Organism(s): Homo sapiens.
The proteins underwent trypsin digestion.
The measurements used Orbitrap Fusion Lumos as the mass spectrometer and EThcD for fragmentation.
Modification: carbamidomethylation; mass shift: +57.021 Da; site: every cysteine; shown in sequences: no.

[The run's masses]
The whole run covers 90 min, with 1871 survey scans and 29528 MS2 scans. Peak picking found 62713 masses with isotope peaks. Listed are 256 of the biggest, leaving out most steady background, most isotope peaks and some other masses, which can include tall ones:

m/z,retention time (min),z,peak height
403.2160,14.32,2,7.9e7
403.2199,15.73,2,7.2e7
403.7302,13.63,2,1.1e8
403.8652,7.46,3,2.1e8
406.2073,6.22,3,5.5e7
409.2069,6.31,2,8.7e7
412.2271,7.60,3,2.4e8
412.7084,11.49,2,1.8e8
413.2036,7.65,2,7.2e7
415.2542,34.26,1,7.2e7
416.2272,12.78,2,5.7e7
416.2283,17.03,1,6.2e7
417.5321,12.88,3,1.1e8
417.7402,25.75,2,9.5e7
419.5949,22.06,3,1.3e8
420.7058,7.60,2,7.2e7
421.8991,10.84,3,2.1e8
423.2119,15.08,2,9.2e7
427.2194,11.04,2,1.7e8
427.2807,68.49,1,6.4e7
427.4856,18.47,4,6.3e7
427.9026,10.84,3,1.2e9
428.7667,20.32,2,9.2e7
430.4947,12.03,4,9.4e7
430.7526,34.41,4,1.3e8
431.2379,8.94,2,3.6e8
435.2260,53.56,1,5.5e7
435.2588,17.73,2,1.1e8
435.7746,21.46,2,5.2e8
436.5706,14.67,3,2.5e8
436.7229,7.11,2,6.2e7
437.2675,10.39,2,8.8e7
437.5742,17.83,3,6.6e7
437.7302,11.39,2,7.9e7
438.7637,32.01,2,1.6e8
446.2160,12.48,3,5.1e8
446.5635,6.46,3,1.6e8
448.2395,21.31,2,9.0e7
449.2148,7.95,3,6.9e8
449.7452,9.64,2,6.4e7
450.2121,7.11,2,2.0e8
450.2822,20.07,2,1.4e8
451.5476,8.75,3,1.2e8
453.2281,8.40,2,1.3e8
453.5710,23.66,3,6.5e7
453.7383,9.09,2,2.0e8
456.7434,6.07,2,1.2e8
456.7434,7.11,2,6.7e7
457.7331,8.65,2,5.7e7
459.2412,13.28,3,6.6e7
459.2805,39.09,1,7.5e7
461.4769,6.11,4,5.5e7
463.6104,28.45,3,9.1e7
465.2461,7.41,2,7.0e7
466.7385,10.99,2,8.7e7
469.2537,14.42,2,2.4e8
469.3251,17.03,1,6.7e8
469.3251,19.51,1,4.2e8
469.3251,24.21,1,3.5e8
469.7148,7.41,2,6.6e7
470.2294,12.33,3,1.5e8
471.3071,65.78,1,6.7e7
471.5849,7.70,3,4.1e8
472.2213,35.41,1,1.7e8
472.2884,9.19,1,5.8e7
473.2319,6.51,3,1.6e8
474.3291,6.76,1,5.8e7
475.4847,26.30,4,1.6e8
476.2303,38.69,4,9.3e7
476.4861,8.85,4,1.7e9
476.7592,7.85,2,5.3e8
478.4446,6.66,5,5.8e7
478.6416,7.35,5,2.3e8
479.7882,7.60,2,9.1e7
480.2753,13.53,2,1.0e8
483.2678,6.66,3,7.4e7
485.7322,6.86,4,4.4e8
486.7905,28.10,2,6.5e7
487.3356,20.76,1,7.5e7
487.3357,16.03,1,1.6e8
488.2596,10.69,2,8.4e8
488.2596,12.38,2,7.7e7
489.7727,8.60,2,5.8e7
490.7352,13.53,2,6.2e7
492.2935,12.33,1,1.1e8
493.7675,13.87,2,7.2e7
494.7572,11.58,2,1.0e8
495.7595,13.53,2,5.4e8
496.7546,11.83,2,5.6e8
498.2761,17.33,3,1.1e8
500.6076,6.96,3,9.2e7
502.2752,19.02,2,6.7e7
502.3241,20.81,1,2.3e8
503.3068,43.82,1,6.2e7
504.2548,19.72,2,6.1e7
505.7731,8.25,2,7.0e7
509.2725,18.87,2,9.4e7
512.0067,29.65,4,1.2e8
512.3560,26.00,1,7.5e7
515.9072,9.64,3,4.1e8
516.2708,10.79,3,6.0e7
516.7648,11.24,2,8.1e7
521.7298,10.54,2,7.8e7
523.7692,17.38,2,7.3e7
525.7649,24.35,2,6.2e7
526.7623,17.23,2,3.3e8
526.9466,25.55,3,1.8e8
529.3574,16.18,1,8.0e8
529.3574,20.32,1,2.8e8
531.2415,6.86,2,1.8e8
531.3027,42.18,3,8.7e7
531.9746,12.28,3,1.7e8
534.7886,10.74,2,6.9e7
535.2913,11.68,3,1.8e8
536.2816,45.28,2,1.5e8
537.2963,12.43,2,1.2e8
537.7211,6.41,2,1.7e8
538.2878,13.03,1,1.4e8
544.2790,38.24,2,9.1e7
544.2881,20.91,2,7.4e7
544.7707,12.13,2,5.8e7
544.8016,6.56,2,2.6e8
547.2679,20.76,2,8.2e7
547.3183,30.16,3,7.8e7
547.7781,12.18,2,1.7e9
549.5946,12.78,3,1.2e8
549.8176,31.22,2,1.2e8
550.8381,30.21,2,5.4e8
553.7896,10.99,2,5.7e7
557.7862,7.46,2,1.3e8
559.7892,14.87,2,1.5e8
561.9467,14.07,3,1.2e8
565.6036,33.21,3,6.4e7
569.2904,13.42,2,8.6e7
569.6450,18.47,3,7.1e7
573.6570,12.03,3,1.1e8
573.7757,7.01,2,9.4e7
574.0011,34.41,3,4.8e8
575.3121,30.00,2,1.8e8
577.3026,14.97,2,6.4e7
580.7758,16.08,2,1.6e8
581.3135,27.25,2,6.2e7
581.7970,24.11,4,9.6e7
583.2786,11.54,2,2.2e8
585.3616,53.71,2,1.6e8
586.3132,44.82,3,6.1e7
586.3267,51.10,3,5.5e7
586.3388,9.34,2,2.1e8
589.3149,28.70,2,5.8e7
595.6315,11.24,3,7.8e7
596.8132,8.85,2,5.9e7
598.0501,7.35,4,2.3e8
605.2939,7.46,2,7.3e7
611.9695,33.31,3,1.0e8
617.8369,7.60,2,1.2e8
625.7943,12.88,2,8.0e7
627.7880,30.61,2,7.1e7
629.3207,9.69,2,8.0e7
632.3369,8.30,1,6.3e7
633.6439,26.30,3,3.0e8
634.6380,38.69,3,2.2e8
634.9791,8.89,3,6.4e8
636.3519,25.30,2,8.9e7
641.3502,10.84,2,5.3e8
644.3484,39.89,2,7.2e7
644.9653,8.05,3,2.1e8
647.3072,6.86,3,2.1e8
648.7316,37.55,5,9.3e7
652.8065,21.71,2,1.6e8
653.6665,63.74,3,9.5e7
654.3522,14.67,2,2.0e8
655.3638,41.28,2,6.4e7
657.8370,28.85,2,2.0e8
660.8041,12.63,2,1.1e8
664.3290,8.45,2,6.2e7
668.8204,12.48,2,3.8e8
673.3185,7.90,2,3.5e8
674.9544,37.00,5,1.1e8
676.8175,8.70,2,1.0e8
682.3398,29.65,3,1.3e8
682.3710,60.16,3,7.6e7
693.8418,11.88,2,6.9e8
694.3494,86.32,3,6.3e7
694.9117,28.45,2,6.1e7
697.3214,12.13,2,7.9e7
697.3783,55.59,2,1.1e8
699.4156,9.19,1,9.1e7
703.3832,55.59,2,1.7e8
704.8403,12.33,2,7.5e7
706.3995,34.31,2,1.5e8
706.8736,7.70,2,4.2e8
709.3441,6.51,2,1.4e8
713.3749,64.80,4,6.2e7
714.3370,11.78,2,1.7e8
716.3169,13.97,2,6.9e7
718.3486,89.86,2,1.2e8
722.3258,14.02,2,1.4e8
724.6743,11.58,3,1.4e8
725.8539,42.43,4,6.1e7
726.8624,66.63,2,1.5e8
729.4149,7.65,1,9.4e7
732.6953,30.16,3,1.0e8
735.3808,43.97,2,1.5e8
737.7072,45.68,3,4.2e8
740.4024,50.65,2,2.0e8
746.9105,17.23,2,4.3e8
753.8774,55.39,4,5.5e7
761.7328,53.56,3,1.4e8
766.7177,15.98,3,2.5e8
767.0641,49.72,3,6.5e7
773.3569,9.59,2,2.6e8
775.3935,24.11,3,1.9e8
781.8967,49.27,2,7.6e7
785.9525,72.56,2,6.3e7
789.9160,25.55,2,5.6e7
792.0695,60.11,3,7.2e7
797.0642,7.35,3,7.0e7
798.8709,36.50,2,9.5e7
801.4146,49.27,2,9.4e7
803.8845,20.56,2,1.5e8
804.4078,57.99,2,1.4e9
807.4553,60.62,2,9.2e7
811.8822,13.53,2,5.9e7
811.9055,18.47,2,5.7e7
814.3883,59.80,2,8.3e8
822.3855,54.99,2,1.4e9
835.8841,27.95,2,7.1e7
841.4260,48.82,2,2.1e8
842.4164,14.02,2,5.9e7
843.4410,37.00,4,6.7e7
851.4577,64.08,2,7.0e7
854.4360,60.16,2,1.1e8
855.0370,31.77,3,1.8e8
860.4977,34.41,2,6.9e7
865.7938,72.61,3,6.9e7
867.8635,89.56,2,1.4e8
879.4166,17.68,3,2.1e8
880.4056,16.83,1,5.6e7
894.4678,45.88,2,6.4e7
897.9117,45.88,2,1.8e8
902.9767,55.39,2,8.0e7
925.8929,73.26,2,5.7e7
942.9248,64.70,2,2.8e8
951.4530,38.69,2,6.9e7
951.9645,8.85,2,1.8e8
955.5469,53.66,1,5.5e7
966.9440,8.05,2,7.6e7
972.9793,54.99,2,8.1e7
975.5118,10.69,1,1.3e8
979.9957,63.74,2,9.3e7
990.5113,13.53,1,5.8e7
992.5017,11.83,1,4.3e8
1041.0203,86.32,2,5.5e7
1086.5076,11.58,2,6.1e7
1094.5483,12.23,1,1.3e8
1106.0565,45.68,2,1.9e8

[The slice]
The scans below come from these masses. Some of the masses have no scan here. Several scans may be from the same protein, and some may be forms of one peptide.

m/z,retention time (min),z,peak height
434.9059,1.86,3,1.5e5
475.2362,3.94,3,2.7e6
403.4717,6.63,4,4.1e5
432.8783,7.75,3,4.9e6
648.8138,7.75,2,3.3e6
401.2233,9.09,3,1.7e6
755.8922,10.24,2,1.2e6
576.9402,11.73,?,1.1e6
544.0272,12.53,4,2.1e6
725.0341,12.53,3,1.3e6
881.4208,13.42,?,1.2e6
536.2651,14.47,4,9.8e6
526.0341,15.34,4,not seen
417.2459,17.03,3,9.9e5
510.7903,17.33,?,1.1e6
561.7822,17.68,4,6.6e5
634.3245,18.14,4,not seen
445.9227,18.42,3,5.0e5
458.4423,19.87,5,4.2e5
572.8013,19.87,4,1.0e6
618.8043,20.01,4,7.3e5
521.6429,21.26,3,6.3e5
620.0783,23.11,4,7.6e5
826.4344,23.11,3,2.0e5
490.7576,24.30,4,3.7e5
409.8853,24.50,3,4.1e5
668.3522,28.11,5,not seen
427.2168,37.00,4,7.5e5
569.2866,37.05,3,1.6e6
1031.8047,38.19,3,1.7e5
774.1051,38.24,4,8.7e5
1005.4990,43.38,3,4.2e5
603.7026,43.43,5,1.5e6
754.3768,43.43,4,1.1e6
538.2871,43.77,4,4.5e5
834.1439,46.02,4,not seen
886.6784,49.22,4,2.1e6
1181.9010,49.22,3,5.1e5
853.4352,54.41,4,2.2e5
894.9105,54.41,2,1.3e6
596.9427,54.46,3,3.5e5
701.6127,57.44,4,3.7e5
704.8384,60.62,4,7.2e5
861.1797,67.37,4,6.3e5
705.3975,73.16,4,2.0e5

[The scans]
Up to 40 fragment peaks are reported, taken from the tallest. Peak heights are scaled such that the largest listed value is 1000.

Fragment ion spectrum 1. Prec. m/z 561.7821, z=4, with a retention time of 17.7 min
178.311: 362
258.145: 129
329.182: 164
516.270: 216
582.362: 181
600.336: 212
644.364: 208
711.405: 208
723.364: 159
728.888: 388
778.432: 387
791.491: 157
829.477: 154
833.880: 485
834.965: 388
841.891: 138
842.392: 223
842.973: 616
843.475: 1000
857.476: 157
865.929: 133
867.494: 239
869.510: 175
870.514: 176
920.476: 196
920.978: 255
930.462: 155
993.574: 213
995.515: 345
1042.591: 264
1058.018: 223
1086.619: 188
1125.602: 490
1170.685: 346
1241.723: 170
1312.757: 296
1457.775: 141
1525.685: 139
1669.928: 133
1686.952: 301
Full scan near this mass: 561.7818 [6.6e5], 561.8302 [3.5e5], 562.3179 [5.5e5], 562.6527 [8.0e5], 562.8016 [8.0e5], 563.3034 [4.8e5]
Ion assignments:
  920.476 z16++
  723.364 c12++
  865.929 c15++ +VDA
  1058.018 c18++ +QQQ
  258.145 y2-NH3
  920.978 z16++ isotope
Candidate sequences:
1) MQEEVVRREEAAVDAQQQK: possible, 60%
2) none of these: possible, 40%
From: Plectin (PLEC, Q15149), if the peptide is right

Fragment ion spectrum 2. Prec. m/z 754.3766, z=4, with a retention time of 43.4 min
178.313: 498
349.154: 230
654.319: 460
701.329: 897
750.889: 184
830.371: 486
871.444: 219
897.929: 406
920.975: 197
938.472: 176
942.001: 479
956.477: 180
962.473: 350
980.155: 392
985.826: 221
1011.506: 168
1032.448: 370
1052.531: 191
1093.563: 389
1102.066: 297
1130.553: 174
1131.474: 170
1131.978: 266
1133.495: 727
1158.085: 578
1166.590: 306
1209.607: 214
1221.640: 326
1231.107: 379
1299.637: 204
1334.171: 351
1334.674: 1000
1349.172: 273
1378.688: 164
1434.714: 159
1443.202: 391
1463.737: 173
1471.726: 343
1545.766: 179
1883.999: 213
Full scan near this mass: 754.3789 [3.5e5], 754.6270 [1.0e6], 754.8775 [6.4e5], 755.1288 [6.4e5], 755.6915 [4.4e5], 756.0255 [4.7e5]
Ion assignments:
  1209.607 y22++
  871.444 y24+++ +PP
  1011.506 z9
  1221.640 z11 +IP
  942.001 z17++
  1334.171 z25++
  956.477 z27+++ +AE
  349.154 c3 +MAE
  701.329 c7
  830.371 c8 +E
  1032.448 c10 +AM
  1133.495 c11 +T
  1471.726 c14 +LPK
  897.929 c17++ +DAH
  1052.531 c20++ +IPV
  1102.066 c21++ +V
  1166.590 c22++ +E
  1231.107 c23++ +E
  1299.637 c24++ +H
  1349.172 c25++ +V
  1443.202 c27++ +MG
  962.473 c27+++
  1545.766 z14+H
  1883.999 z17+H
  1334.674 z25++ isotope
Candidate sequences:
1) MAEAPPSEAMTLPKDAHIPVVEEHVMGK: confident, 99%
From: Microtubule-associated protein 2 (MAP2, P11137)

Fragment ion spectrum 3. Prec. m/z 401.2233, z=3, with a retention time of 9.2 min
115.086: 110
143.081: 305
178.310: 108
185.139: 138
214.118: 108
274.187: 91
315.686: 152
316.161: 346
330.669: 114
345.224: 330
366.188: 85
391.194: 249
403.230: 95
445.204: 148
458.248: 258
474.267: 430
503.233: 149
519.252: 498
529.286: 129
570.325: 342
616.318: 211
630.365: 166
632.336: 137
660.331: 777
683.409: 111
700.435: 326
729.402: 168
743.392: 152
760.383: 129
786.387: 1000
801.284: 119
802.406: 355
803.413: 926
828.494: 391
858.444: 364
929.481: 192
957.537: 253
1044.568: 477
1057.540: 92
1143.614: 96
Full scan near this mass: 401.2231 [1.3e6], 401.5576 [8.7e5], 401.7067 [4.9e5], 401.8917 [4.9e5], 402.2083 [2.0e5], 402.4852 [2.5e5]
Ion assignments:
  391.194 y3 +ESR
  519.252 y4 +Q
  632.336 y5 +L
  503.233 z4
  616.318 z5 +L
  729.402 z6 +I
  858.444 z7 +E
  929.481 z8 +A
  1057.540 z9 +Q
  570.325 b5
  683.409 b6 +L
  274.187 c2 +KQ
  345.224 c3 +A
  474.267 c4 +E
  700.435 c6 +IL
  828.494 c7 +Q
  957.537 c8 +E
  1044.568 c9 +S
Candidate sequences:
1) KQAEILQESR: confident, 99%
From: Tubulin-specific chaperone A (TBCA, O75347)

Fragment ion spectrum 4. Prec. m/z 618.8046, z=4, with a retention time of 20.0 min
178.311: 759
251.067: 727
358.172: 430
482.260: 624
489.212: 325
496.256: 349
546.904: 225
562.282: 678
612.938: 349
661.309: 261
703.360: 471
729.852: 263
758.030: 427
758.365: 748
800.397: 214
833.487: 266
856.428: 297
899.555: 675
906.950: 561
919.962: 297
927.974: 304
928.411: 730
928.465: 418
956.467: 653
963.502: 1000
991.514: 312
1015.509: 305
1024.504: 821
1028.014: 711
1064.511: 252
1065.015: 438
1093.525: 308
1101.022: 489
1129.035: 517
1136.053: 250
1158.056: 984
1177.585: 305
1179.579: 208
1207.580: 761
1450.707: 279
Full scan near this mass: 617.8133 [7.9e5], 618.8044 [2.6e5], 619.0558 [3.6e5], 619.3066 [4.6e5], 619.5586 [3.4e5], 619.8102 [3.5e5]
Ion assignments:
  1101.022 y18++
  758.030 y19+++ +A
  661.309 z5
  1015.509 z8 +RPT
  956.467 z15++
  1064.511 z17++ +SE
  562.282 c6
  1024.504 c10
  729.852 c13++ +DRY
  856.428 c15++ +RP
  906.950 c16++ +T
  963.502 c17++ +I
  1028.014 c18++ +E
  1093.525 c19++ +M
  1158.056 c20++ +E
  1179.579 z9+H
  1450.707 z11+H
  758.365 y19+++ isotope
  1065.015 z17++ isotope
Candidate sequences:
1) TVAGSEEPVHDRYRPTIEMER: confident, 99%
From: Opalin (OPALIN, Q96PE5)

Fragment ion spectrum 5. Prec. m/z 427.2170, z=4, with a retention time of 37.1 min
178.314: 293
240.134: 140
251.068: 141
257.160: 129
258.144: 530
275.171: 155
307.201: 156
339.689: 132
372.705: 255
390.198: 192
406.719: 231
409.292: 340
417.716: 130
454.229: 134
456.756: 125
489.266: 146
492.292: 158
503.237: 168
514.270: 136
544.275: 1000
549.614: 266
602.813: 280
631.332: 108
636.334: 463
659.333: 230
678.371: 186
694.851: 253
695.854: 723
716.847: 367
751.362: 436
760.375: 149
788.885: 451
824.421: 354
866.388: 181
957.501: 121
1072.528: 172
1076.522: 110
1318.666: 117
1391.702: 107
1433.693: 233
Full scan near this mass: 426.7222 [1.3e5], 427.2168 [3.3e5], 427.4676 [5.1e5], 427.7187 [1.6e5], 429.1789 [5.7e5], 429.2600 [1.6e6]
Ion assignments:
  372.705 y6++
  544.275 y9++ +DDI
  503.237 z4
  631.332 z5 +K
  659.333 z11++
  716.847 z12++ +D
  258.144 b2 +EK
  275.171 c2 +EK
  390.198 c3 +D
  489.266 c4 +V
  636.334 c5 +F
  751.362 c6 +D
  866.388 c7 +D
  1076.522 c9 +IP
  602.813 c10++ +K
  695.854 c11++ +W
  760.375 c12++ +E
  788.885 c13++ +G
  957.501 z8+H
  1072.528 z9+H
  1318.666 z11+H
  1433.693 z12+H
  240.134 b2-H2O
  454.229 b4-H2O
Candidate sequences:
1) EKDVFDDIPKWEGK: confident, 99%
From: Microtubule-associated protein 2 (MAP2, P11137)

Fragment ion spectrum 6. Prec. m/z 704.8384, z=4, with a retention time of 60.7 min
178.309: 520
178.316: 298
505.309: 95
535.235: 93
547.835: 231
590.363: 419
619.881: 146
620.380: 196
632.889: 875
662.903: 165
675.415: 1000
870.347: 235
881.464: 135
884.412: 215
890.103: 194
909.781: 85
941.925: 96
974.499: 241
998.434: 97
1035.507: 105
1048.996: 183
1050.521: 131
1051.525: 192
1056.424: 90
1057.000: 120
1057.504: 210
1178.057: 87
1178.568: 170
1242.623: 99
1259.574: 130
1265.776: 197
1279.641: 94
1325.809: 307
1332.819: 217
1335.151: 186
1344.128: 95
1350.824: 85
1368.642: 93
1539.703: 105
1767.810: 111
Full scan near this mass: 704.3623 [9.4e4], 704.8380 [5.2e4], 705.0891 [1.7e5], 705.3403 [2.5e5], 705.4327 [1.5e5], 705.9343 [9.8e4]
Ion assignments:
  1050.521 z9
  881.464 z16++
  974.499 z17++ +W
  870.347 c6
  1056.424 c7 +W
  1368.642 c10 +ALK
  1539.703 c12 +NG
  1767.810 c14 +DL
  884.412 c14++
  941.925 c15++ +D
  1344.128 c22++
  1051.525 z9+H
  1279.641 z11+H
Candidate sequences:
1) (ac)-CDKEFMWALKNGDLDEVKDYVAK: likely, 80%
2) CDK(ac)EFMWALKNGDLDEVKDYVAK: unlikely, 10%
The peaks do not settle the modification site.
From: Myotrophin (MTPN, P58546)

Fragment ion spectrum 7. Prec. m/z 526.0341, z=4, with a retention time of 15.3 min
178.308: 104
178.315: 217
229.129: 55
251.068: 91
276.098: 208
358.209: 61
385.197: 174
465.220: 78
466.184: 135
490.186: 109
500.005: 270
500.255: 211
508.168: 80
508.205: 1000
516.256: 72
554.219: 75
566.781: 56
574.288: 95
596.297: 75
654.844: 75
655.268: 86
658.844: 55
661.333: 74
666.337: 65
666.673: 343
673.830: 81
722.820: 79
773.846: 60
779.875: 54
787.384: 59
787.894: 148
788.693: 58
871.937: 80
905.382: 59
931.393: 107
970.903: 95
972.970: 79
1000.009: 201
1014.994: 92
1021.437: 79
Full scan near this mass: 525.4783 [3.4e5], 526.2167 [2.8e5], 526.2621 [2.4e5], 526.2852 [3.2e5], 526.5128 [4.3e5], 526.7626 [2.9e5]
Ion assignments:
  566.781 y9++
  658.844 y11++ +AL
  871.937 z15++
Candidate sequences:
1) LKTEAEIALKEKEAENER: possible, 60%
2) none of these: possible, 40%
From: Plectin (PLEC, Q15149), if the peptide is right

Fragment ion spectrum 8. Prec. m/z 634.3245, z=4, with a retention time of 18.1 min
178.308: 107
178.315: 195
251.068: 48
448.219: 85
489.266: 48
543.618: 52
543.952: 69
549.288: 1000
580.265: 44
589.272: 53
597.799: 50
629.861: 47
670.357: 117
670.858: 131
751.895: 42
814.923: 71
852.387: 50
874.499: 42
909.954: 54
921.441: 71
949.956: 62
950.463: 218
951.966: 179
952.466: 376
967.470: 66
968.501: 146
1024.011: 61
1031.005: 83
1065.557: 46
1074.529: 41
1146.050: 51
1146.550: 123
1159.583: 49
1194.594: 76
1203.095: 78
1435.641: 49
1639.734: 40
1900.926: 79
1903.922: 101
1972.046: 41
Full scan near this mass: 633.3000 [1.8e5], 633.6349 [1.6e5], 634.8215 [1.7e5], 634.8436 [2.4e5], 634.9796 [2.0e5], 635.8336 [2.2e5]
Ion assignments:
  950.463 z19++
  1024.011 z20++ +F
  1146.050 z22++ +DE
  489.266 c4
  1065.557 c9
  1194.594 c10 +E
  597.799 c10++
  1031.005 c19++
  1074.529 c20++ +S
  1159.583 c22++ +GL
  1203.095 c23++ +S
  670.357 y14-H2O++
  670.858 y14-H2O++ isotope
  1146.550 z22++ isotope
Candidate sequences:
1) VKDEFSVDKEASAHISGDKSGLSK: probable, 90%
From: Microtubule-associated protein 2 (MAP2, P11137)

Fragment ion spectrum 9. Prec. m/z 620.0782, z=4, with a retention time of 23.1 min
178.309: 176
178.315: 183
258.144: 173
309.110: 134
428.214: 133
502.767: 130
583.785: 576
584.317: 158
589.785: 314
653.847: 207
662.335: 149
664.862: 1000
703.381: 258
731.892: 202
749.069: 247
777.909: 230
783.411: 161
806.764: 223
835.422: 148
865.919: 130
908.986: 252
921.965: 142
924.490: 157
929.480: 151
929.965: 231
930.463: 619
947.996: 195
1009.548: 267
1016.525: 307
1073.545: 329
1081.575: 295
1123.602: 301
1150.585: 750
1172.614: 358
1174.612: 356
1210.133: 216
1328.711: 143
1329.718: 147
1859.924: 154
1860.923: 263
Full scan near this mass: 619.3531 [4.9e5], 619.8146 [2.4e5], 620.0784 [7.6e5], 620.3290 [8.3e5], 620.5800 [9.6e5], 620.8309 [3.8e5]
Ion assignments:
  584.317 z6
  924.490 z9 +DKP
  1150.585 z11 +EP
  653.847 z12++ +R
  703.381 z13++ +V
  731.892 z14++ +G
  908.986 z17++ +KPE
  749.069 z21+++
  662.335 c6
  1016.525 c9 +KPE
  1073.545 c10 +G
  1172.614 c11 +V
  1328.711 c12 +R
  664.862 c12++
  777.909 c14++ +EP
  835.422 c15++ +D
  947.996 c17++ +KP
  1081.575 c20++ +APV
  1174.612 c22++ +EG
  783.411 c22+++
  1860.923 b17-NH3
  1329.718 c12 isotope
Candidate sequences:
1) DTDISIKPEGVREPDKPAPVEGK: confident, 99%
From: Reticulon-1 (RTN1, Q16799)

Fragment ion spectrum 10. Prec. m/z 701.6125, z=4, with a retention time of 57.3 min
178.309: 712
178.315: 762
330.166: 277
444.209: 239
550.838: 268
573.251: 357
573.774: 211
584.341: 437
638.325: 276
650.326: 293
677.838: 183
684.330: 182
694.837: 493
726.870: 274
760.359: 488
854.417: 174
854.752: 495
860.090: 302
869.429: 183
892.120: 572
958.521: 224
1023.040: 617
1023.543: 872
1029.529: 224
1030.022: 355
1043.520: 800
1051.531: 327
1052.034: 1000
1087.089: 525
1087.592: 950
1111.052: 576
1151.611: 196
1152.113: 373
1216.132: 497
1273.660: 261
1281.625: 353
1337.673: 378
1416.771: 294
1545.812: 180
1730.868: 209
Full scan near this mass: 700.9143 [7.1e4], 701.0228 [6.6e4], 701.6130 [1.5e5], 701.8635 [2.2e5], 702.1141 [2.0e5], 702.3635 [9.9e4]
Ion assignments:
  638.325 y10++
  869.429 y14++
  760.359 z6
  573.774 z9++ +EKE
  694.837 z11++ +EI
  1111.052 z18++
  854.417 z21+++ +NPE
  584.341 c5
  1416.771 c12
  1545.812 c13 +E
  958.521 c16++ +IEK
  1023.040 c17++ +E
  1087.089 c18++ +K
  1151.611 c19++ +E
  1216.132 c20++ +E
  1337.673 c22++ +NE
  892.120 c22+++
  444.209 y7-H2O++
  854.752 z21+++ isotope
  1023.543 c17++ isotope
  1087.592 c18++ isotope
  1152.113 c19++ isotope
Candidate sequences:
1) ILNPEEIEKYVAEIEKEKEENEK: confident, 99%
From: Proteasome subunit alpha type-7 (PSMA7, O14818)

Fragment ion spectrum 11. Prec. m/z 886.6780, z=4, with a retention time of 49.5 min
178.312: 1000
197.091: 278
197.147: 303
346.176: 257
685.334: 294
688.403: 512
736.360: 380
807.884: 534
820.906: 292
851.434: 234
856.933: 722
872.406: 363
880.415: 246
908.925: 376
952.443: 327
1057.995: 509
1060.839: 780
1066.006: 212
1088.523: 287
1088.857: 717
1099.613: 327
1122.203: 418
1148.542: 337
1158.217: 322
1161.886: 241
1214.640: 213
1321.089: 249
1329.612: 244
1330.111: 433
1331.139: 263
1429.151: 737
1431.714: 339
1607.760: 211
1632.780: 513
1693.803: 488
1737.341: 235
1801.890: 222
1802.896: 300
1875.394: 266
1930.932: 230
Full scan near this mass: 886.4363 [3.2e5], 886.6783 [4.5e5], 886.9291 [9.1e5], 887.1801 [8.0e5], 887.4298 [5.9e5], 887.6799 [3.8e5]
Ion assignments:
  880.415 y15++
  908.925 y16++ +G
  952.443 y17++ +S
  1066.006 y19++ +NL
  1060.839 y29+++
  685.334 z11++
  807.884 z14++ +SGT
  872.406 z15++ +E
  1057.995 z19++
  1429.151 z26++
  1088.523 z30+++
  1122.203 z31+++ +T
  688.403 c6
  1099.613 c10
  1214.640 c11 +D
  1801.890 c17
  1930.932 c18 +E
  1693.803 c31++
  346.176 b3-H2O
  1088.857 z30+++ isotope
  1802.896 c17 isotope
Candidate sequences:
1) YTVPLPSPVQDSENLSGESGTFYEGTDDKVRR: probable, 90%
From: Microtubule-associated protein 2 (MAP2, P11137)

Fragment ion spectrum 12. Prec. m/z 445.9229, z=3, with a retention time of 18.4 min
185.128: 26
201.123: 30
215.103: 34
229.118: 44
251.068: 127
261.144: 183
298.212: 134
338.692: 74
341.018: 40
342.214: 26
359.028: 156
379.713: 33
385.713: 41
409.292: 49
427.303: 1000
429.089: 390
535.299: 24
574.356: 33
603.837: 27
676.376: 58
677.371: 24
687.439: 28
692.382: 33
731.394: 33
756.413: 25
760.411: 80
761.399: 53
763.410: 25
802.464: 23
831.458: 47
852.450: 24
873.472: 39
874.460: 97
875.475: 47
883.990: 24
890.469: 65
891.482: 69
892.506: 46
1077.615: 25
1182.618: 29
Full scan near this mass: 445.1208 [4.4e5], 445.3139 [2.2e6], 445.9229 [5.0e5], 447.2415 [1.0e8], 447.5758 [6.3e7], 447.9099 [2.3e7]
Ion assignments:
  535.299 z4
  763.410 z6 +LD
  574.356 c5
  687.439 c6 +L
  802.464 c7 +D
  603.837 c10++ +FKE
  261.144 z2+H
Candidate sequences:
1) IESVKLDFKEK: probable, 90%
From: Microtubule-associated protein 2 (MAP2, P11137)

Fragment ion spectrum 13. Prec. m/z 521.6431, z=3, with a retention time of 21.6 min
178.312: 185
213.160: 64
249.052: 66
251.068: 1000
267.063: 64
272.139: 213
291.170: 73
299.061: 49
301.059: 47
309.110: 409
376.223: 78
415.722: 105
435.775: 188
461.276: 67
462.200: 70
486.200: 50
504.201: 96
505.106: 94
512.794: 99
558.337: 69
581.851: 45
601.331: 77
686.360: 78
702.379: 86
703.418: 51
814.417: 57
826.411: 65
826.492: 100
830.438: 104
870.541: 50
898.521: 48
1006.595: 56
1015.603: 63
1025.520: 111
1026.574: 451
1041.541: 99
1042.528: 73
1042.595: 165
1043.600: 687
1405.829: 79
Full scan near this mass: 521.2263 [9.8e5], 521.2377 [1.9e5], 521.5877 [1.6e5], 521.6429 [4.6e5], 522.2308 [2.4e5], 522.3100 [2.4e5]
Ion assignments:
  1006.595 z9
  558.337 c5
  898.521 c8 +RPS
  1405.829 c13
  703.418 c13++
  376.223 y7-H2O++
Candidate sequences:
1) RSSLPRPSSILPPR: probable, 90%
From: Microtubule-associated protein 2 (MAP2, P11137)

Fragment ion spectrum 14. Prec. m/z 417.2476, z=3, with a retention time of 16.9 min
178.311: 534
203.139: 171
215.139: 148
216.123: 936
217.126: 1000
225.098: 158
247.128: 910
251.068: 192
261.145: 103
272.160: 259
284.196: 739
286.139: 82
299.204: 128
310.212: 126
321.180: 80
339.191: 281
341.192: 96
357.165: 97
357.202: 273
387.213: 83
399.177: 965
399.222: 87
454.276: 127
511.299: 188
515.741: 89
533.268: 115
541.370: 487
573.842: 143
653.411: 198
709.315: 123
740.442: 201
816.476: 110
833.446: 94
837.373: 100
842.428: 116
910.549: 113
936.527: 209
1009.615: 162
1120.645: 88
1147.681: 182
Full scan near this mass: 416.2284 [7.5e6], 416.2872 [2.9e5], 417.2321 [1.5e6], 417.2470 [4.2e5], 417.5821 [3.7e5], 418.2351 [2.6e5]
Ion assignments:
  541.370 y5
  653.411 z6
  740.442 z7 +S
  910.549 z9 +LG
  1009.615 z10 +V
  573.842 z11++ +H
  225.098 b2 +SH
  341.192 c3 +SHV
  454.276 c4 +L
  511.299 c5 +G
  936.527 c9
  1120.645 c11 +LA
  203.139 z2+H
  1147.681 z11+H
Candidate sequences:
1) SHVLGSQPILAK: confident, 99%
From: Reticulon-3 (RTN3, O95197)

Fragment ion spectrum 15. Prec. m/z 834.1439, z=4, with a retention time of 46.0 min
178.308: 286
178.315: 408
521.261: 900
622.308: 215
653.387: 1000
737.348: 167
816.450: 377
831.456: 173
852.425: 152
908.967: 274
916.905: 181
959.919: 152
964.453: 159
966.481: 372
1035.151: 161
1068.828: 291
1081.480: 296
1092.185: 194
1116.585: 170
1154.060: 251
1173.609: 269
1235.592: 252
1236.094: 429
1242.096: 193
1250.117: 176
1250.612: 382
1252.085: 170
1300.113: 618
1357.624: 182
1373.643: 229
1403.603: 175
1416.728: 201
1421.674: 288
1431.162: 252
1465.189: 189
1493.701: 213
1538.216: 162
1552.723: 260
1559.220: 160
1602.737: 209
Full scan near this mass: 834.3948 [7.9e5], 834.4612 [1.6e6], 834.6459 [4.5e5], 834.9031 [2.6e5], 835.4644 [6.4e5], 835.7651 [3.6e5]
Ion assignments:
  1403.603 z12
  959.919 z17++
  1081.480 z20++ +AAT
  1035.151 z29+++
  831.456 c7
  1116.585 c10 +EGV
  1173.609 c11 +G
  1416.728 c14 +AAT
  852.425 c17++ +SAE
  908.967 c18++ +L
  966.481 c19++ +D
  1154.060 c22++ +MPF
  1235.592 c23++ +Y
  1300.113 c24++ +E
  1357.624 c25++ +D
  1421.674 c26++ +K
  1465.189 c27++ +S
  1493.701 c28++ +G
  1559.220 c29++ +M
  1602.737 c30++ +S
  1068.828 c30+++
  737.348 z7+H
  1236.094 c23++ isotope
Candidate sequences:
1) VDDKDKIEGVGAATSAELDMPFYEDKSGMSK: confident, 99%
From: Microtubule-associated protein 2 (MAP2, P11137)

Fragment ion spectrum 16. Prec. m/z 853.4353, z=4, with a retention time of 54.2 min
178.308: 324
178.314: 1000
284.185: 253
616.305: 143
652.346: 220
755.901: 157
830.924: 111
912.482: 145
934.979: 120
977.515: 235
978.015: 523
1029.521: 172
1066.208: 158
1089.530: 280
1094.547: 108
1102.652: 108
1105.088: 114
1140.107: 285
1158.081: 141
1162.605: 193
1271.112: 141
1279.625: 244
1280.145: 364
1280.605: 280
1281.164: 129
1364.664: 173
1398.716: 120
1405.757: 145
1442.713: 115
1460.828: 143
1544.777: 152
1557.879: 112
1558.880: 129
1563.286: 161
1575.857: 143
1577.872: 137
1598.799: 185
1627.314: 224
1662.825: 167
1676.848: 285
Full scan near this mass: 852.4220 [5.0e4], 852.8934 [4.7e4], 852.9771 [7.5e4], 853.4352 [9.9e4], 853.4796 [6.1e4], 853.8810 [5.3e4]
Ion assignments:
  755.901 z13++
  1398.716 z24++
  616.305 c6
  1089.530 c10
  1544.777 c14
  1029.521 c18++
  1364.664 c25++
  1442.713 c26++ +R
  1563.286 c28++ +LQ
  1627.314 c29++ +Q
Candidate sequences:
1) AQAEAQQPTFDALRDELRGAQEVGERLQQR: probable, 90%
From: Plectin (PLEC, Q15149)

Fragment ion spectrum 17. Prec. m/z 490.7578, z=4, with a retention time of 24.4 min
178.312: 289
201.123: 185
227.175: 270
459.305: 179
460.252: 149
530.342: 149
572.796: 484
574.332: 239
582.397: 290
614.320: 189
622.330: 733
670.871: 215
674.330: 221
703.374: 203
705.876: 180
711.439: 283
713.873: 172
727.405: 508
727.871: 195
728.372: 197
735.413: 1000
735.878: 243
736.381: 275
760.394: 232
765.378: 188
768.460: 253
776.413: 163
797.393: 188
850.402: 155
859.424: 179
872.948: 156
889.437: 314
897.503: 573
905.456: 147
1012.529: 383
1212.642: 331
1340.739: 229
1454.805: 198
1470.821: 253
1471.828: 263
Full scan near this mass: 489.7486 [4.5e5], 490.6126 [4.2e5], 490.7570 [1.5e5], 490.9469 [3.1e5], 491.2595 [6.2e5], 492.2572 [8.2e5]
Ion assignments:
  872.948 z14++
  460.252 c4
  674.330 c11++
  859.424 c14++ +EIQ
Candidate sequences:
1) AQKDEEKMEIQEIQLK: probable, 90%
From: Tropomyosin alpha-1 chain (TPM1, P09493)

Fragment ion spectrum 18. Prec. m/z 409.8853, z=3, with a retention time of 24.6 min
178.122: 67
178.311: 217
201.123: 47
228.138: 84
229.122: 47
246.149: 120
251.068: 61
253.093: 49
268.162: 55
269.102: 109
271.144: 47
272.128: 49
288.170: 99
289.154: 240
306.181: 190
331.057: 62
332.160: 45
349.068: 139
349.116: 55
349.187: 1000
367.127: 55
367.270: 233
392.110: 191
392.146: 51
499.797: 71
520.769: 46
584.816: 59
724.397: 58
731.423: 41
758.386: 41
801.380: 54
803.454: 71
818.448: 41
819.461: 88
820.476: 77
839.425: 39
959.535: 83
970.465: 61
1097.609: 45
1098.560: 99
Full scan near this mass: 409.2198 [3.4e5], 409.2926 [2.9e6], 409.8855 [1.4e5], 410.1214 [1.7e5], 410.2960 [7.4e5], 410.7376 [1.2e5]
Ion assignments:
  731.423 z6
  959.535 z8 +LD
  253.093 b2 +DH
  724.397 c6
  839.425 c7 +D
  970.465 c8 +M
  1098.560 c9 +K
Candidate sequences:
1) DHLDLLDMKK: probable, 90%
From: Reticulon-3 (RTN3, O95197)

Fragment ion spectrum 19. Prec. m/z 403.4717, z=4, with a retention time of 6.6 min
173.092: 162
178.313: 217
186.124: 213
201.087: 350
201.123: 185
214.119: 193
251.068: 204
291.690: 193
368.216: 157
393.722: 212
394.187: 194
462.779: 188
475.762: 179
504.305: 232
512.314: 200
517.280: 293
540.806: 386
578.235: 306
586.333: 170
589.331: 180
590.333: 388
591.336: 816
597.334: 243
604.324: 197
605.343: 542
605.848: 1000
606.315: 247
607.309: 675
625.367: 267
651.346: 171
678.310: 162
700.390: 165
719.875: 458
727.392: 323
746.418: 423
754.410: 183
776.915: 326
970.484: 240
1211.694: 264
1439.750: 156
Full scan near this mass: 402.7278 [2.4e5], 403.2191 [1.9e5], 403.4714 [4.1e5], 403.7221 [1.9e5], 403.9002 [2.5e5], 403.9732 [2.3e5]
Ion assignments:
  475.762 y9++
  651.346 z14++
  719.875 z15++ +H
  368.216 c3 +RHG
  727.392 c15++
  1439.750 z15+H
Candidate sequences:
1) RHGAPAAPSPPPRGSR: probable, 90%
From: TBC1 domain family member 10B (TBC1D10B, Q4KMP7)

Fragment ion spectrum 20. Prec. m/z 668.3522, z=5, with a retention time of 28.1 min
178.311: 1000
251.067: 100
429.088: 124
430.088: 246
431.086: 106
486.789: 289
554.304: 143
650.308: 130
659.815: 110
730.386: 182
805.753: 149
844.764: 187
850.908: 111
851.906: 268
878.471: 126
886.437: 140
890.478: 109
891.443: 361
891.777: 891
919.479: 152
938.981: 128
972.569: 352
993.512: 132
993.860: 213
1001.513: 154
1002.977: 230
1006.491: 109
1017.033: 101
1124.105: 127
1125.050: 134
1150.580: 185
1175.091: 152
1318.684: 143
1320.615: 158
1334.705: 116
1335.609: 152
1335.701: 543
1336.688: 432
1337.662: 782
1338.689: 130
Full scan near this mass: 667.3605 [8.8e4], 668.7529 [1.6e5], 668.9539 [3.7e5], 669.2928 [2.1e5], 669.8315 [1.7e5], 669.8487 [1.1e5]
Ion assignments:
  1150.580 z11
  878.471 c7
  993.512 c8 +D
  938.981 c16++
  1017.033 c18++ +GV
  730.386 c19+++ +R
  805.753 c21+++ +EP
Candidate sequences:
1) DLDFKNKDTDISIKPEGVREPDKPAPVEGK: possible, 60%
2) none of these: possible, 40%
From: Reticulon-1 (RTN1, Q16799), if the peptide is right

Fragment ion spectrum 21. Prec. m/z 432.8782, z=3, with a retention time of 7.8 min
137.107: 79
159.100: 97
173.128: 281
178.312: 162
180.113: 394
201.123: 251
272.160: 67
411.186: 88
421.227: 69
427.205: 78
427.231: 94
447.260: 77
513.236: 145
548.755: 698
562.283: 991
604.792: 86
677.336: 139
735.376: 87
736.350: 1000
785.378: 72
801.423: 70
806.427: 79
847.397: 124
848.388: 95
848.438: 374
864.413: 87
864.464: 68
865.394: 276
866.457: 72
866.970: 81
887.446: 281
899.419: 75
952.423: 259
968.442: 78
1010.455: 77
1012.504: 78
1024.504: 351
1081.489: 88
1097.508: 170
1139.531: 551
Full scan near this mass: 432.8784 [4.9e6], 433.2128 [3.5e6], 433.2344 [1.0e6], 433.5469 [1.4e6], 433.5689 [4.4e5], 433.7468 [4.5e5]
Against scan 4, this peptide measures about 1175.58 Da lighter. Recurring here: that scan's c6 and c10. Moved by the same mass, divided by the ion's charge: scan 4's y18++ to 513.236 (y9++ here).
Ion assignments:
  427.205 y3 +HDR
  968.442 y8
  513.236 y9++ +G
  548.755 y10++ +A
  159.100 z1 +R
  411.186 z3 +HD
  736.350 z6 +EPV
  865.394 z7 +E
  952.423 z8 +S
  201.123 b2 +TV
  272.160 b3 +A
  562.283 c6
  887.446 c9 +EPV
  1024.504 c10 +H
  1139.531 c11 +D
  1010.455 z9+H
  1081.489 z10+H
  173.128 a2
Candidate sequences:
1) TVAGSEEPVHDR: confident, 99%
From: Opalin (OPALIN, Q96PE5)

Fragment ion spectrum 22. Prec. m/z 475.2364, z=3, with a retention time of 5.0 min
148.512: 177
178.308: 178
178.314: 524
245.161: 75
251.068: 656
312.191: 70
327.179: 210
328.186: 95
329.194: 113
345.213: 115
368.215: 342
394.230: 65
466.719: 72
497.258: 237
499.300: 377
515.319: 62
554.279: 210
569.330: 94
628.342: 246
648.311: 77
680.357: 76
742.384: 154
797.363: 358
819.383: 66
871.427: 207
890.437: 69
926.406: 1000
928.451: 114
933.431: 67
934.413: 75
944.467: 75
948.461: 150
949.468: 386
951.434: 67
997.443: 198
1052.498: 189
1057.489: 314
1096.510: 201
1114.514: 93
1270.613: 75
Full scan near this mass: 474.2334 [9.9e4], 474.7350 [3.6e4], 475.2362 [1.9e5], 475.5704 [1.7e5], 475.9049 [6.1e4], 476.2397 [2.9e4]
Ion assignments:
  345.213 y3 +TPK
  515.319 y5 +AV
  944.467 y9
  329.194 z3 +TPK
  499.300 z5 +AV
  628.342 z6 +E
  742.384 z7 +N
  871.427 z8 +E
  928.451 z9 +G
  1057.489 z10 +E
  1114.514 z11 +G
  1270.613 z12 +R
  368.215 c3 +HRG
  497.258 c4 +E
  554.279 c5 +G
  797.363 c7 +EN
  926.406 c8 +E
  997.443 c9 +A
  1096.510 c10 +V
  328.186 y3-NH3
Candidate sequences:
1) HRGEGENEAVTPK: confident, 99%
From: Reticulon-1 (RTN1, Q16799)

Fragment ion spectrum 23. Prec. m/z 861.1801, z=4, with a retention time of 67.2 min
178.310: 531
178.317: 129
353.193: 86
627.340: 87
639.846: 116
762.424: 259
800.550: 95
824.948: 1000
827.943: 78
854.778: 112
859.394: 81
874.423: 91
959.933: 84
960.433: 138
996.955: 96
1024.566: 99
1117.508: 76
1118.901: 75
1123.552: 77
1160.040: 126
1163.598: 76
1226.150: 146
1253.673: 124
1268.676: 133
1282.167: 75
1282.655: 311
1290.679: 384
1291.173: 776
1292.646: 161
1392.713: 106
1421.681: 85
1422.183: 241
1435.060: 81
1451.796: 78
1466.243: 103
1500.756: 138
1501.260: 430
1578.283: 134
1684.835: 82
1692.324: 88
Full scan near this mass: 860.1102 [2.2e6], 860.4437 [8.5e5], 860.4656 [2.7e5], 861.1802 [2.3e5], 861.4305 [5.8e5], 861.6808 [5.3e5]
Ion assignments:
  762.424 y14++
  827.943 y15++ +M
  1163.598 z23++
  959.933 b18++
  353.193 c3 +TPH
  874.423 c7
  1117.508 c9 +DQ
  996.955 c19++
  1421.681 c27++
  1578.283 c30++ +LVT
  1253.673 y11-NH3
  627.340 y11-NH3++
  960.433 b18++ isotope
  1422.183 c27++ isotope
Candidate sequences:
1) TPHCFLTDQGAAQFAAAMGVPEIPGEKLVTER: probable, 90%
From: Isoaspartyl peptidase/L-asparaginase (ASRGL1, Q7L266)

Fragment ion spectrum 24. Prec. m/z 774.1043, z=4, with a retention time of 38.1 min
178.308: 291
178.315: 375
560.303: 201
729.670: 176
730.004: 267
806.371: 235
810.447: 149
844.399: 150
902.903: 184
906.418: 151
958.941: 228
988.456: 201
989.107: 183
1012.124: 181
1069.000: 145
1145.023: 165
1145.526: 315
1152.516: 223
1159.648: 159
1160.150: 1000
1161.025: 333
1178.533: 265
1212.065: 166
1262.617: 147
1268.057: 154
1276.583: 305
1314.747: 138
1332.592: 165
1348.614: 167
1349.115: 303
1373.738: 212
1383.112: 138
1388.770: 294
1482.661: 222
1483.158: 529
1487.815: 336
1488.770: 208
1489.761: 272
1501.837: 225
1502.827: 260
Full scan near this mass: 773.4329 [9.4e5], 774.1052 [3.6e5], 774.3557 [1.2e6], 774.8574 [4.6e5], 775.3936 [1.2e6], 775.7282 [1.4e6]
Ion assignments:
  844.399 y8
  902.903 y17++
  958.941 z18++
  730.004 z21+++ +PSS
  1145.023 z22++ +T
  560.303 c5
  806.371 c7 +DM
  1178.533 c11
  1212.065 c23++
  1276.583 c24++ +E
  1348.614 c26++ +SG
  1482.661 c28++ +HM
  1145.526 z22++ isotope
  1349.115 c26++ isotope
  1483.158 c28++ isotope
Candidate sequences:
1) LEATQDMTPSSKAPQEADAFMGVESGHMK: probable, 90%
From: Microtubule-associated protein 2 (MAP2, P11137)

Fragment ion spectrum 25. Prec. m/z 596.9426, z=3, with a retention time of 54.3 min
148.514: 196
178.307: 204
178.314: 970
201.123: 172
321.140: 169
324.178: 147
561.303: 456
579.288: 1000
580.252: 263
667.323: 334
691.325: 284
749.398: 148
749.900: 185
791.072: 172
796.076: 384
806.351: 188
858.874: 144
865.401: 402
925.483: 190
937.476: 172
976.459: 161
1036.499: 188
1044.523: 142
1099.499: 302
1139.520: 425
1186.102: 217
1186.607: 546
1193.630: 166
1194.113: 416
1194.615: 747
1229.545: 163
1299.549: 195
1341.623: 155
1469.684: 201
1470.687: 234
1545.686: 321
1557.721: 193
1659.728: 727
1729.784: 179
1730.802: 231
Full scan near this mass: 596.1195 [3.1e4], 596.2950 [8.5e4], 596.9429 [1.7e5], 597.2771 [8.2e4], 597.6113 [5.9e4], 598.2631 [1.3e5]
Ion assignments:
  667.323 y5
  1099.499 z9
  1341.623 z11 +LE
  1469.684 z12 +Q
  321.140 c3 +TDS
  691.325 c6 +QLE
  806.351 c7 +D
  976.459 c9 +LG
  1139.520 c10 +Y
  1299.549 c11 +C
  1545.686 c13 +VF
  1659.728 c14 +N
  1229.545 z10+H
  1470.687 z12+H
  1557.721 z13+H
Candidate sequences:
1) TDSQLEDLGYCVFNK: confident, 99%
From: Microtubule-associated protein 2 (MAP2, P11137)

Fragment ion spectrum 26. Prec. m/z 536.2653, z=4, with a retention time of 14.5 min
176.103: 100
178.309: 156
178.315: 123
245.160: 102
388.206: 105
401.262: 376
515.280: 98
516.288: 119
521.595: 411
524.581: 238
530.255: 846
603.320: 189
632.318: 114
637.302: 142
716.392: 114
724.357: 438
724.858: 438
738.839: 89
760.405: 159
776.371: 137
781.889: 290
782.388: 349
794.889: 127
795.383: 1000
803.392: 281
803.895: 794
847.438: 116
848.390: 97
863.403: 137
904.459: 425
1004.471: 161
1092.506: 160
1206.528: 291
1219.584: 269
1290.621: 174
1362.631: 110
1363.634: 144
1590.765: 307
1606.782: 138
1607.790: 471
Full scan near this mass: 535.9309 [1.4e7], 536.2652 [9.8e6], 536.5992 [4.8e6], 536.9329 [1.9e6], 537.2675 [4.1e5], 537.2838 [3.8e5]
Ion assignments: nothing assigned
Candidate sequences: unknown

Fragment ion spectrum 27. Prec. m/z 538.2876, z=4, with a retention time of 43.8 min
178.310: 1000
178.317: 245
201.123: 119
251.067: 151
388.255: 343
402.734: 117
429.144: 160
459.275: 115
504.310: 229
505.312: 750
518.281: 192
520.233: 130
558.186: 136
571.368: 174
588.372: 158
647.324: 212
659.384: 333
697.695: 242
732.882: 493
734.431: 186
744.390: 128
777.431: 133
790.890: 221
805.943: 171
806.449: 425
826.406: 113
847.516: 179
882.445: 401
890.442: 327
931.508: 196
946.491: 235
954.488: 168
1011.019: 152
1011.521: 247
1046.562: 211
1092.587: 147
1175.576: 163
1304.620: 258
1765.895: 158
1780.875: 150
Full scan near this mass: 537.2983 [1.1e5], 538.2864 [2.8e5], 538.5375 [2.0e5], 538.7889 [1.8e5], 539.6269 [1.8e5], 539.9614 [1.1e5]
Ion assignments:
  732.882 y12++
  571.368 z5
  734.431 z6 +Y
  847.516 z7 +L
  882.445 z15++
  946.491 z16++ +K
  388.255 c3 +LEK
  588.372 c5 +SI
  931.508 c8 +DDL
  1175.576 c10 +ED
  1304.620 c11 +E
  790.890 c13++ +LY
  826.406 c14++ +A
  1011.019 c17++ +QKL
  1092.587 z9+H
  1011.521 c17++ isotope
Candidate sequences:
1) LEKSIDDLEDELYAQKLK: confident, 99%
From: Tropomyosin alpha-1 chain (TPM1, P09493)

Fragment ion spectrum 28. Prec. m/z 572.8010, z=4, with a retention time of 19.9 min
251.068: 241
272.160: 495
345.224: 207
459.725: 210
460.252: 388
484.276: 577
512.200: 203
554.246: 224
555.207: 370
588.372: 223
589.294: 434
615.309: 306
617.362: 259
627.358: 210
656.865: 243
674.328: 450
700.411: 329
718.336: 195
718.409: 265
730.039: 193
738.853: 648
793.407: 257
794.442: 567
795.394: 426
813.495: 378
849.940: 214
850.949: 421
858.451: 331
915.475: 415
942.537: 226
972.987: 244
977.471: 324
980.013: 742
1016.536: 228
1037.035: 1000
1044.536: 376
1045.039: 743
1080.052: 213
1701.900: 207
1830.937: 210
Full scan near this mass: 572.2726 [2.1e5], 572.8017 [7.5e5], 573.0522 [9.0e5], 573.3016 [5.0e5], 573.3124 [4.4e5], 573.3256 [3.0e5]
Against scan 17, this peptide measures about 328.17 Da heavier. Recurring here: scan 17's c4 and c11++. Shifted by that mass, divided by the ion's charge: that scan's z14++ to 1037.035 (z17++ here).
Ion assignments:
  588.372 y5
  794.442 y13++
  1045.039 y17++
  700.411 z6
  813.495 z7 +I
  942.537 z8 +E
  656.865 z11++ +EIQ
  850.949 z14++ +EKM
  915.475 z15++ +E
  972.987 z16++ +D
  1037.035 z17++ +K
  345.224 c3 +AQK
  460.252 c4 +D
  589.294 c5 +E
  718.336 c6 +E
  977.471 c8 +KM
  674.328 c11++ +EIQ
  738.853 c12++ +E
  795.394 c13++ +I
  1830.937 c15 +QL
  980.013 c16++ +K
  1044.536 c17++ +E
  1080.052 c18++ +A
  1701.900 z14+H
  484.276 IQEI internal
Candidate sequences:
1) AQKDEEKMEIQEIQLKEAK: confident, 99%
From: Tropomyosin alpha-1 chain (TPM1, P09493)

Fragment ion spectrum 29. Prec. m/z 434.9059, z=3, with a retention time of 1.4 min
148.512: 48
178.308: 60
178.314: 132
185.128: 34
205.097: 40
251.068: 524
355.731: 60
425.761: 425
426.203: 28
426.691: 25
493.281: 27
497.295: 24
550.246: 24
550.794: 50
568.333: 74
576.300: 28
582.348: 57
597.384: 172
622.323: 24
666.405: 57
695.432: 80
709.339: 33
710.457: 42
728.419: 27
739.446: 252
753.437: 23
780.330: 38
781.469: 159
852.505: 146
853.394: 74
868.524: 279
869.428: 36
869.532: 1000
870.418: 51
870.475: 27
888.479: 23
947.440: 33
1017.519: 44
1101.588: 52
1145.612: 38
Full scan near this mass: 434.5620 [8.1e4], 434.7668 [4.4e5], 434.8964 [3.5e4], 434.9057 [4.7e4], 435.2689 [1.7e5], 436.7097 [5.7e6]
Ion assignments:
  728.419 z6
  493.281 z9++ +GVT
  550.794 z10++ +D
  576.300 c6
  888.479 c9 +KSP
  1017.519 c10 +E
  1145.612 c11 +K
  1101.588 z10+H
Candidate sequences:
1) VSDGVTKSPEKR: probable, 90%
From: Microtubule-associated protein 2 (MAP2, P11137)

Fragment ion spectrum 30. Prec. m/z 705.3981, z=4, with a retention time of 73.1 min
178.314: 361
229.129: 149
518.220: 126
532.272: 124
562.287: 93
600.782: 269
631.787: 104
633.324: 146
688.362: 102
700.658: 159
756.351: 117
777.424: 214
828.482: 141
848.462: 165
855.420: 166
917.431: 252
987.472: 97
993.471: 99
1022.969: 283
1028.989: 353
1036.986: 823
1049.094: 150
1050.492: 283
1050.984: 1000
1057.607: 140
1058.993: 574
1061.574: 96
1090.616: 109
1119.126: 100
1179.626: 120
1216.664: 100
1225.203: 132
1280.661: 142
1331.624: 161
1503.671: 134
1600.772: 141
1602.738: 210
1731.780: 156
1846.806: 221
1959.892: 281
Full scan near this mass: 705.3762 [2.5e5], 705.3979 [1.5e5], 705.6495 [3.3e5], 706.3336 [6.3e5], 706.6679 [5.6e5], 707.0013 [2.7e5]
Ion assignments:
  1216.664 z23++
  828.482 c7
  1090.616 c20++
  1119.126 c21++ +G
  1225.203 c23++ +IV
Candidate sequences:
1) KELIPTEEALRLLDAQLATGGIVDPR: possible, 60%
2) none of these: possible, 40%
From: Plectin (PLEC, Q15149), if the peptide is right
Further peaks fit a co-eluting peptide: DQQEAALVDMVNDGVEDLR (3+), giving y4 532.272, y6 688.362, b7 756.351, b8 855.420, y8 917.431

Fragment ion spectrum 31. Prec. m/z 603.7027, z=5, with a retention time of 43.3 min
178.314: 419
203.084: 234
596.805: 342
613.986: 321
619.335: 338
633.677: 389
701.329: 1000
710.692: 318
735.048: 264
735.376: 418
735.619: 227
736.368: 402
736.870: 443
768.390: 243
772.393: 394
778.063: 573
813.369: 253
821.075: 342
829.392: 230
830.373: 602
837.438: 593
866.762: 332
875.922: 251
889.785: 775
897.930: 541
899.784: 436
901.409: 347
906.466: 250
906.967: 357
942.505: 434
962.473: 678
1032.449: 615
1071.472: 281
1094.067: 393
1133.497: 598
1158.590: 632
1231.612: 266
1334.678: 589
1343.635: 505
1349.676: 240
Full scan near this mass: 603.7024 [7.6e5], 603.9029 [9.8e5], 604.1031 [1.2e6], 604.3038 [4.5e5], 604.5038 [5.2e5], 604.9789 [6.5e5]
The same neutral mass as scan 2, at another charge and at about the same time. Recurring here: scan 2's c7, c8, c10, c11, c17++ and c27+++.
Ion assignments:
  829.392 y7
  619.335 y11++
  633.677 y17+++
  813.369 z7
  889.785 z25+++
  203.084 b2 +MA
  772.393 b22+++
  701.329 c7
  830.373 c8 +E
  901.409 c9 +A
  1032.449 c10 +M
  1133.497 c11 +T
  1343.635 c13 +LP
  736.368 c14++ +K
  897.930 c17++ +DAH
  735.048 c21+++
  778.063 c22+++ +E
  821.075 c23+++ +E
  866.762 c24+++ +H
  899.784 c25+++ +V
  962.473 c27+++ +MG
  735.376 c21+++ isotope
  736.870 c14++ isotope
Candidate sequences:
1) MAEAPPSEAMTLPKDAHIPVVEEHVMGK: confident, 99%
From: Microtubule-associated protein 2 (MAP2, P11137)

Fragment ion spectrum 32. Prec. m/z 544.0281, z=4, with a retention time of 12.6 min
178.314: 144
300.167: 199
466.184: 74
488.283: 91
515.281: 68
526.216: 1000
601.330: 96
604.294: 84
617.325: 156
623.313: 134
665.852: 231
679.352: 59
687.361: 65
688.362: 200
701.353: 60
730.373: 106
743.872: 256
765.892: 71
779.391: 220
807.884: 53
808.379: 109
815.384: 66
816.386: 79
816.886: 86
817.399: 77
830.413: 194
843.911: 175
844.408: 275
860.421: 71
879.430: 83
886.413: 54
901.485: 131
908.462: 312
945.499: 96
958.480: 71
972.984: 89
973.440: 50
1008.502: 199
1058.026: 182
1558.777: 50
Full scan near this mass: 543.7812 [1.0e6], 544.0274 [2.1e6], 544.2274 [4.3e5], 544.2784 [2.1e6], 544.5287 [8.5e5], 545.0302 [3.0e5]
Ion assignments:
  860.421 y7
  623.313 y10++ +QKE
  687.361 y11++ +K
  515.281 z4
  844.408 z7 +EAE
  973.440 z8 +E
  679.352 z11++ +KQK
  743.872 z12++ +E
  779.391 z13++ +A
  843.911 z14++ +E
  879.430 z15++ +A
  488.283 c5
  617.325 c6 +E
  688.362 c7 +A
  817.399 c8 +E
  945.499 c9 +K
  601.330 c11++ +QK
  665.852 c12++ +E
  730.373 c13++ +E
  765.892 c14++ +A
  830.413 c15++ +E
  908.462 c16++ +R
  972.984 c17++ +E
  1008.502 c18++ +A
  1558.777 z13+H
Candidate sequences:
1) SLAQAEAEKQKEEAEREAR: confident, 99%
From: Plectin (PLEC, Q15149)

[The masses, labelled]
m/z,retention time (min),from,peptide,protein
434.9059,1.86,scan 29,VSDGVTKSPEKR,MAP2
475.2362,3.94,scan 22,HRGEGENEAVTPK,RTN1
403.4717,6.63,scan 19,RHGAPAAPSPPPRGSR,TBC1D10B
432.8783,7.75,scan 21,TVAGSEEPVHDR,OPALIN
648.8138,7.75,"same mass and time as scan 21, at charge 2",TVAGSEEPVHDR,OPALIN
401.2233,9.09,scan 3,KQAEILQESR,TBCA
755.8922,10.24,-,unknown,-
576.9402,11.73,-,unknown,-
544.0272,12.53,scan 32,SLAQAEAEKQKEEAEREAR,PLEC
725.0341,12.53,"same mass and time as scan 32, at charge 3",SLAQAEAEKQKEEAEREAR,PLEC
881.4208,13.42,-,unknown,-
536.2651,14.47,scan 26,unknown,-
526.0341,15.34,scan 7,LKTEAEIALKEKEAENER (uncertain),"PLEC, if the peptide is right"
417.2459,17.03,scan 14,SHVLGSQPILAK,RTN3
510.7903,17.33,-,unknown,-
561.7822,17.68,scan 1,MQEEVVRREEAAVDAQQQK (uncertain),"PLEC, if the peptide is right"
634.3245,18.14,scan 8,VKDEFSVDKEASAHISGDKSGLSK,MAP2
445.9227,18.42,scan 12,IESVKLDFKEK,MAP2
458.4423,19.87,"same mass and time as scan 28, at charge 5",AQKDEEKMEIQEIQLKEAK,TPM1
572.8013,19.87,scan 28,AQKDEEKMEIQEIQLKEAK,TPM1
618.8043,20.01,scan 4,TVAGSEEPVHDRYRPTIEMER,OPALIN
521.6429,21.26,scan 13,RSSLPRPSSILPPR,MAP2
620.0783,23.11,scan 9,DTDISIKPEGVREPDKPAPVEGK,RTN1
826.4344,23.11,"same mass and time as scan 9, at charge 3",DTDISIKPEGVREPDKPAPVEGK,RTN1
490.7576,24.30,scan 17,AQKDEEKMEIQEIQLK,TPM1
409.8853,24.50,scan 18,DHLDLLDMKK,RTN3
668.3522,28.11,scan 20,DLDFKNKDTDISIKPEGVREPDKPAPVEGK (uncertain),"RTN1, if the peptide is right"
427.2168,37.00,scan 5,EKDVFDDIPKWEGK,MAP2
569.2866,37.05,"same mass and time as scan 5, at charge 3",EKDVFDDIPKWEGK,MAP2
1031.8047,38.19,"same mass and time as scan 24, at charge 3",LEATQDMTPSSKAPQEADAFMGVESGHMK,MAP2
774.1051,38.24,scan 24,LEATQDMTPSSKAPQEADAFMGVESGHMK,MAP2
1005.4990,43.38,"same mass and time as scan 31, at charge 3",MAEAPPSEAMTLPKDAHIPVVEEHVMGK,MAP2
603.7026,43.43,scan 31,MAEAPPSEAMTLPKDAHIPVVEEHVMGK,MAP2
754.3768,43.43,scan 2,MAEAPPSEAMTLPKDAHIPVVEEHVMGK,MAP2
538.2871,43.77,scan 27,LEKSIDDLEDELYAQKLK,TPM1
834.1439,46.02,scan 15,VDDKDKIEGVGAATSAELDMPFYEDKSGMSK,MAP2
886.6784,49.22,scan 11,YTVPLPSPVQDSENLSGESGTFYEGTDDKVRR,MAP2
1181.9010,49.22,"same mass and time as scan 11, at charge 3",YTVPLPSPVQDSENLSGESGTFYEGTDDKVRR,MAP2
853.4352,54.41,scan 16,AQAEAQQPTFDALRDELRGAQEVGERLQQR,PLEC
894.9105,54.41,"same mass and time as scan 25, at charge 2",TDSQLEDLGYCVFNK,MAP2
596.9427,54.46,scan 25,TDSQLEDLGYCVFNK,MAP2
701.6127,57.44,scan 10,ILNPEEIEKYVAEIEKEKEENEK,PSMA7
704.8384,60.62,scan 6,(ac)-CDKEFMWALKNGDLDEVKDYVAK (site uncertain),MTPN
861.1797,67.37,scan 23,TPHCFLTDQGAAQFAAAMGVPEIPGEKLVTER,ASRGL1
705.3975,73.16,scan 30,KELIPTEEALRLLDAQLATGGIVDPR (uncertain),"PLEC, if the peptide is right"

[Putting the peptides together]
- Scans 2, 5, 8, 11, 12, 13, 15, 24, 25, 29 and 31: 10 peptides of Microtubule-associated protein 2 (MAP2, P11137). These scans cover residues 294-307, 379-406, 541-571, 860-906, 925-948, 1072-1100, 1527-1551 and 1725-1735 of its 1827 residues.
- Scans 4 and 21: 2 peptides of Opalin (OPALIN, Q96PE5). These scans cover residues 107-127 of its 141 residues.
- Scans 9 and 22: 2 peptides of Reticulon-1 (RTN1, Q16799). These scans cover residues 24-36 and 226-248 of its 776 residues. Scan 20 may belong here too.
- Scans 14 and 18: 2 peptides of Reticulon-3 (RTN3, O95197). These scans cover residues 105-116 and 120-129 of its 1032 residues.
- Scans 16 and 32: 2 peptides of Plectin (PLEC, Q15149). These scans cover residues 1274-1303 and 1793-1811 of its 4684 residues. Scans 1, 7 and 30 may belong here too.
- Scans 17, 27 and 28: 3 peptides of Tropomyosin alpha-1 chain (TPM1, P09493). These scans cover residues 134-152 and 249-266 of its 284 residues.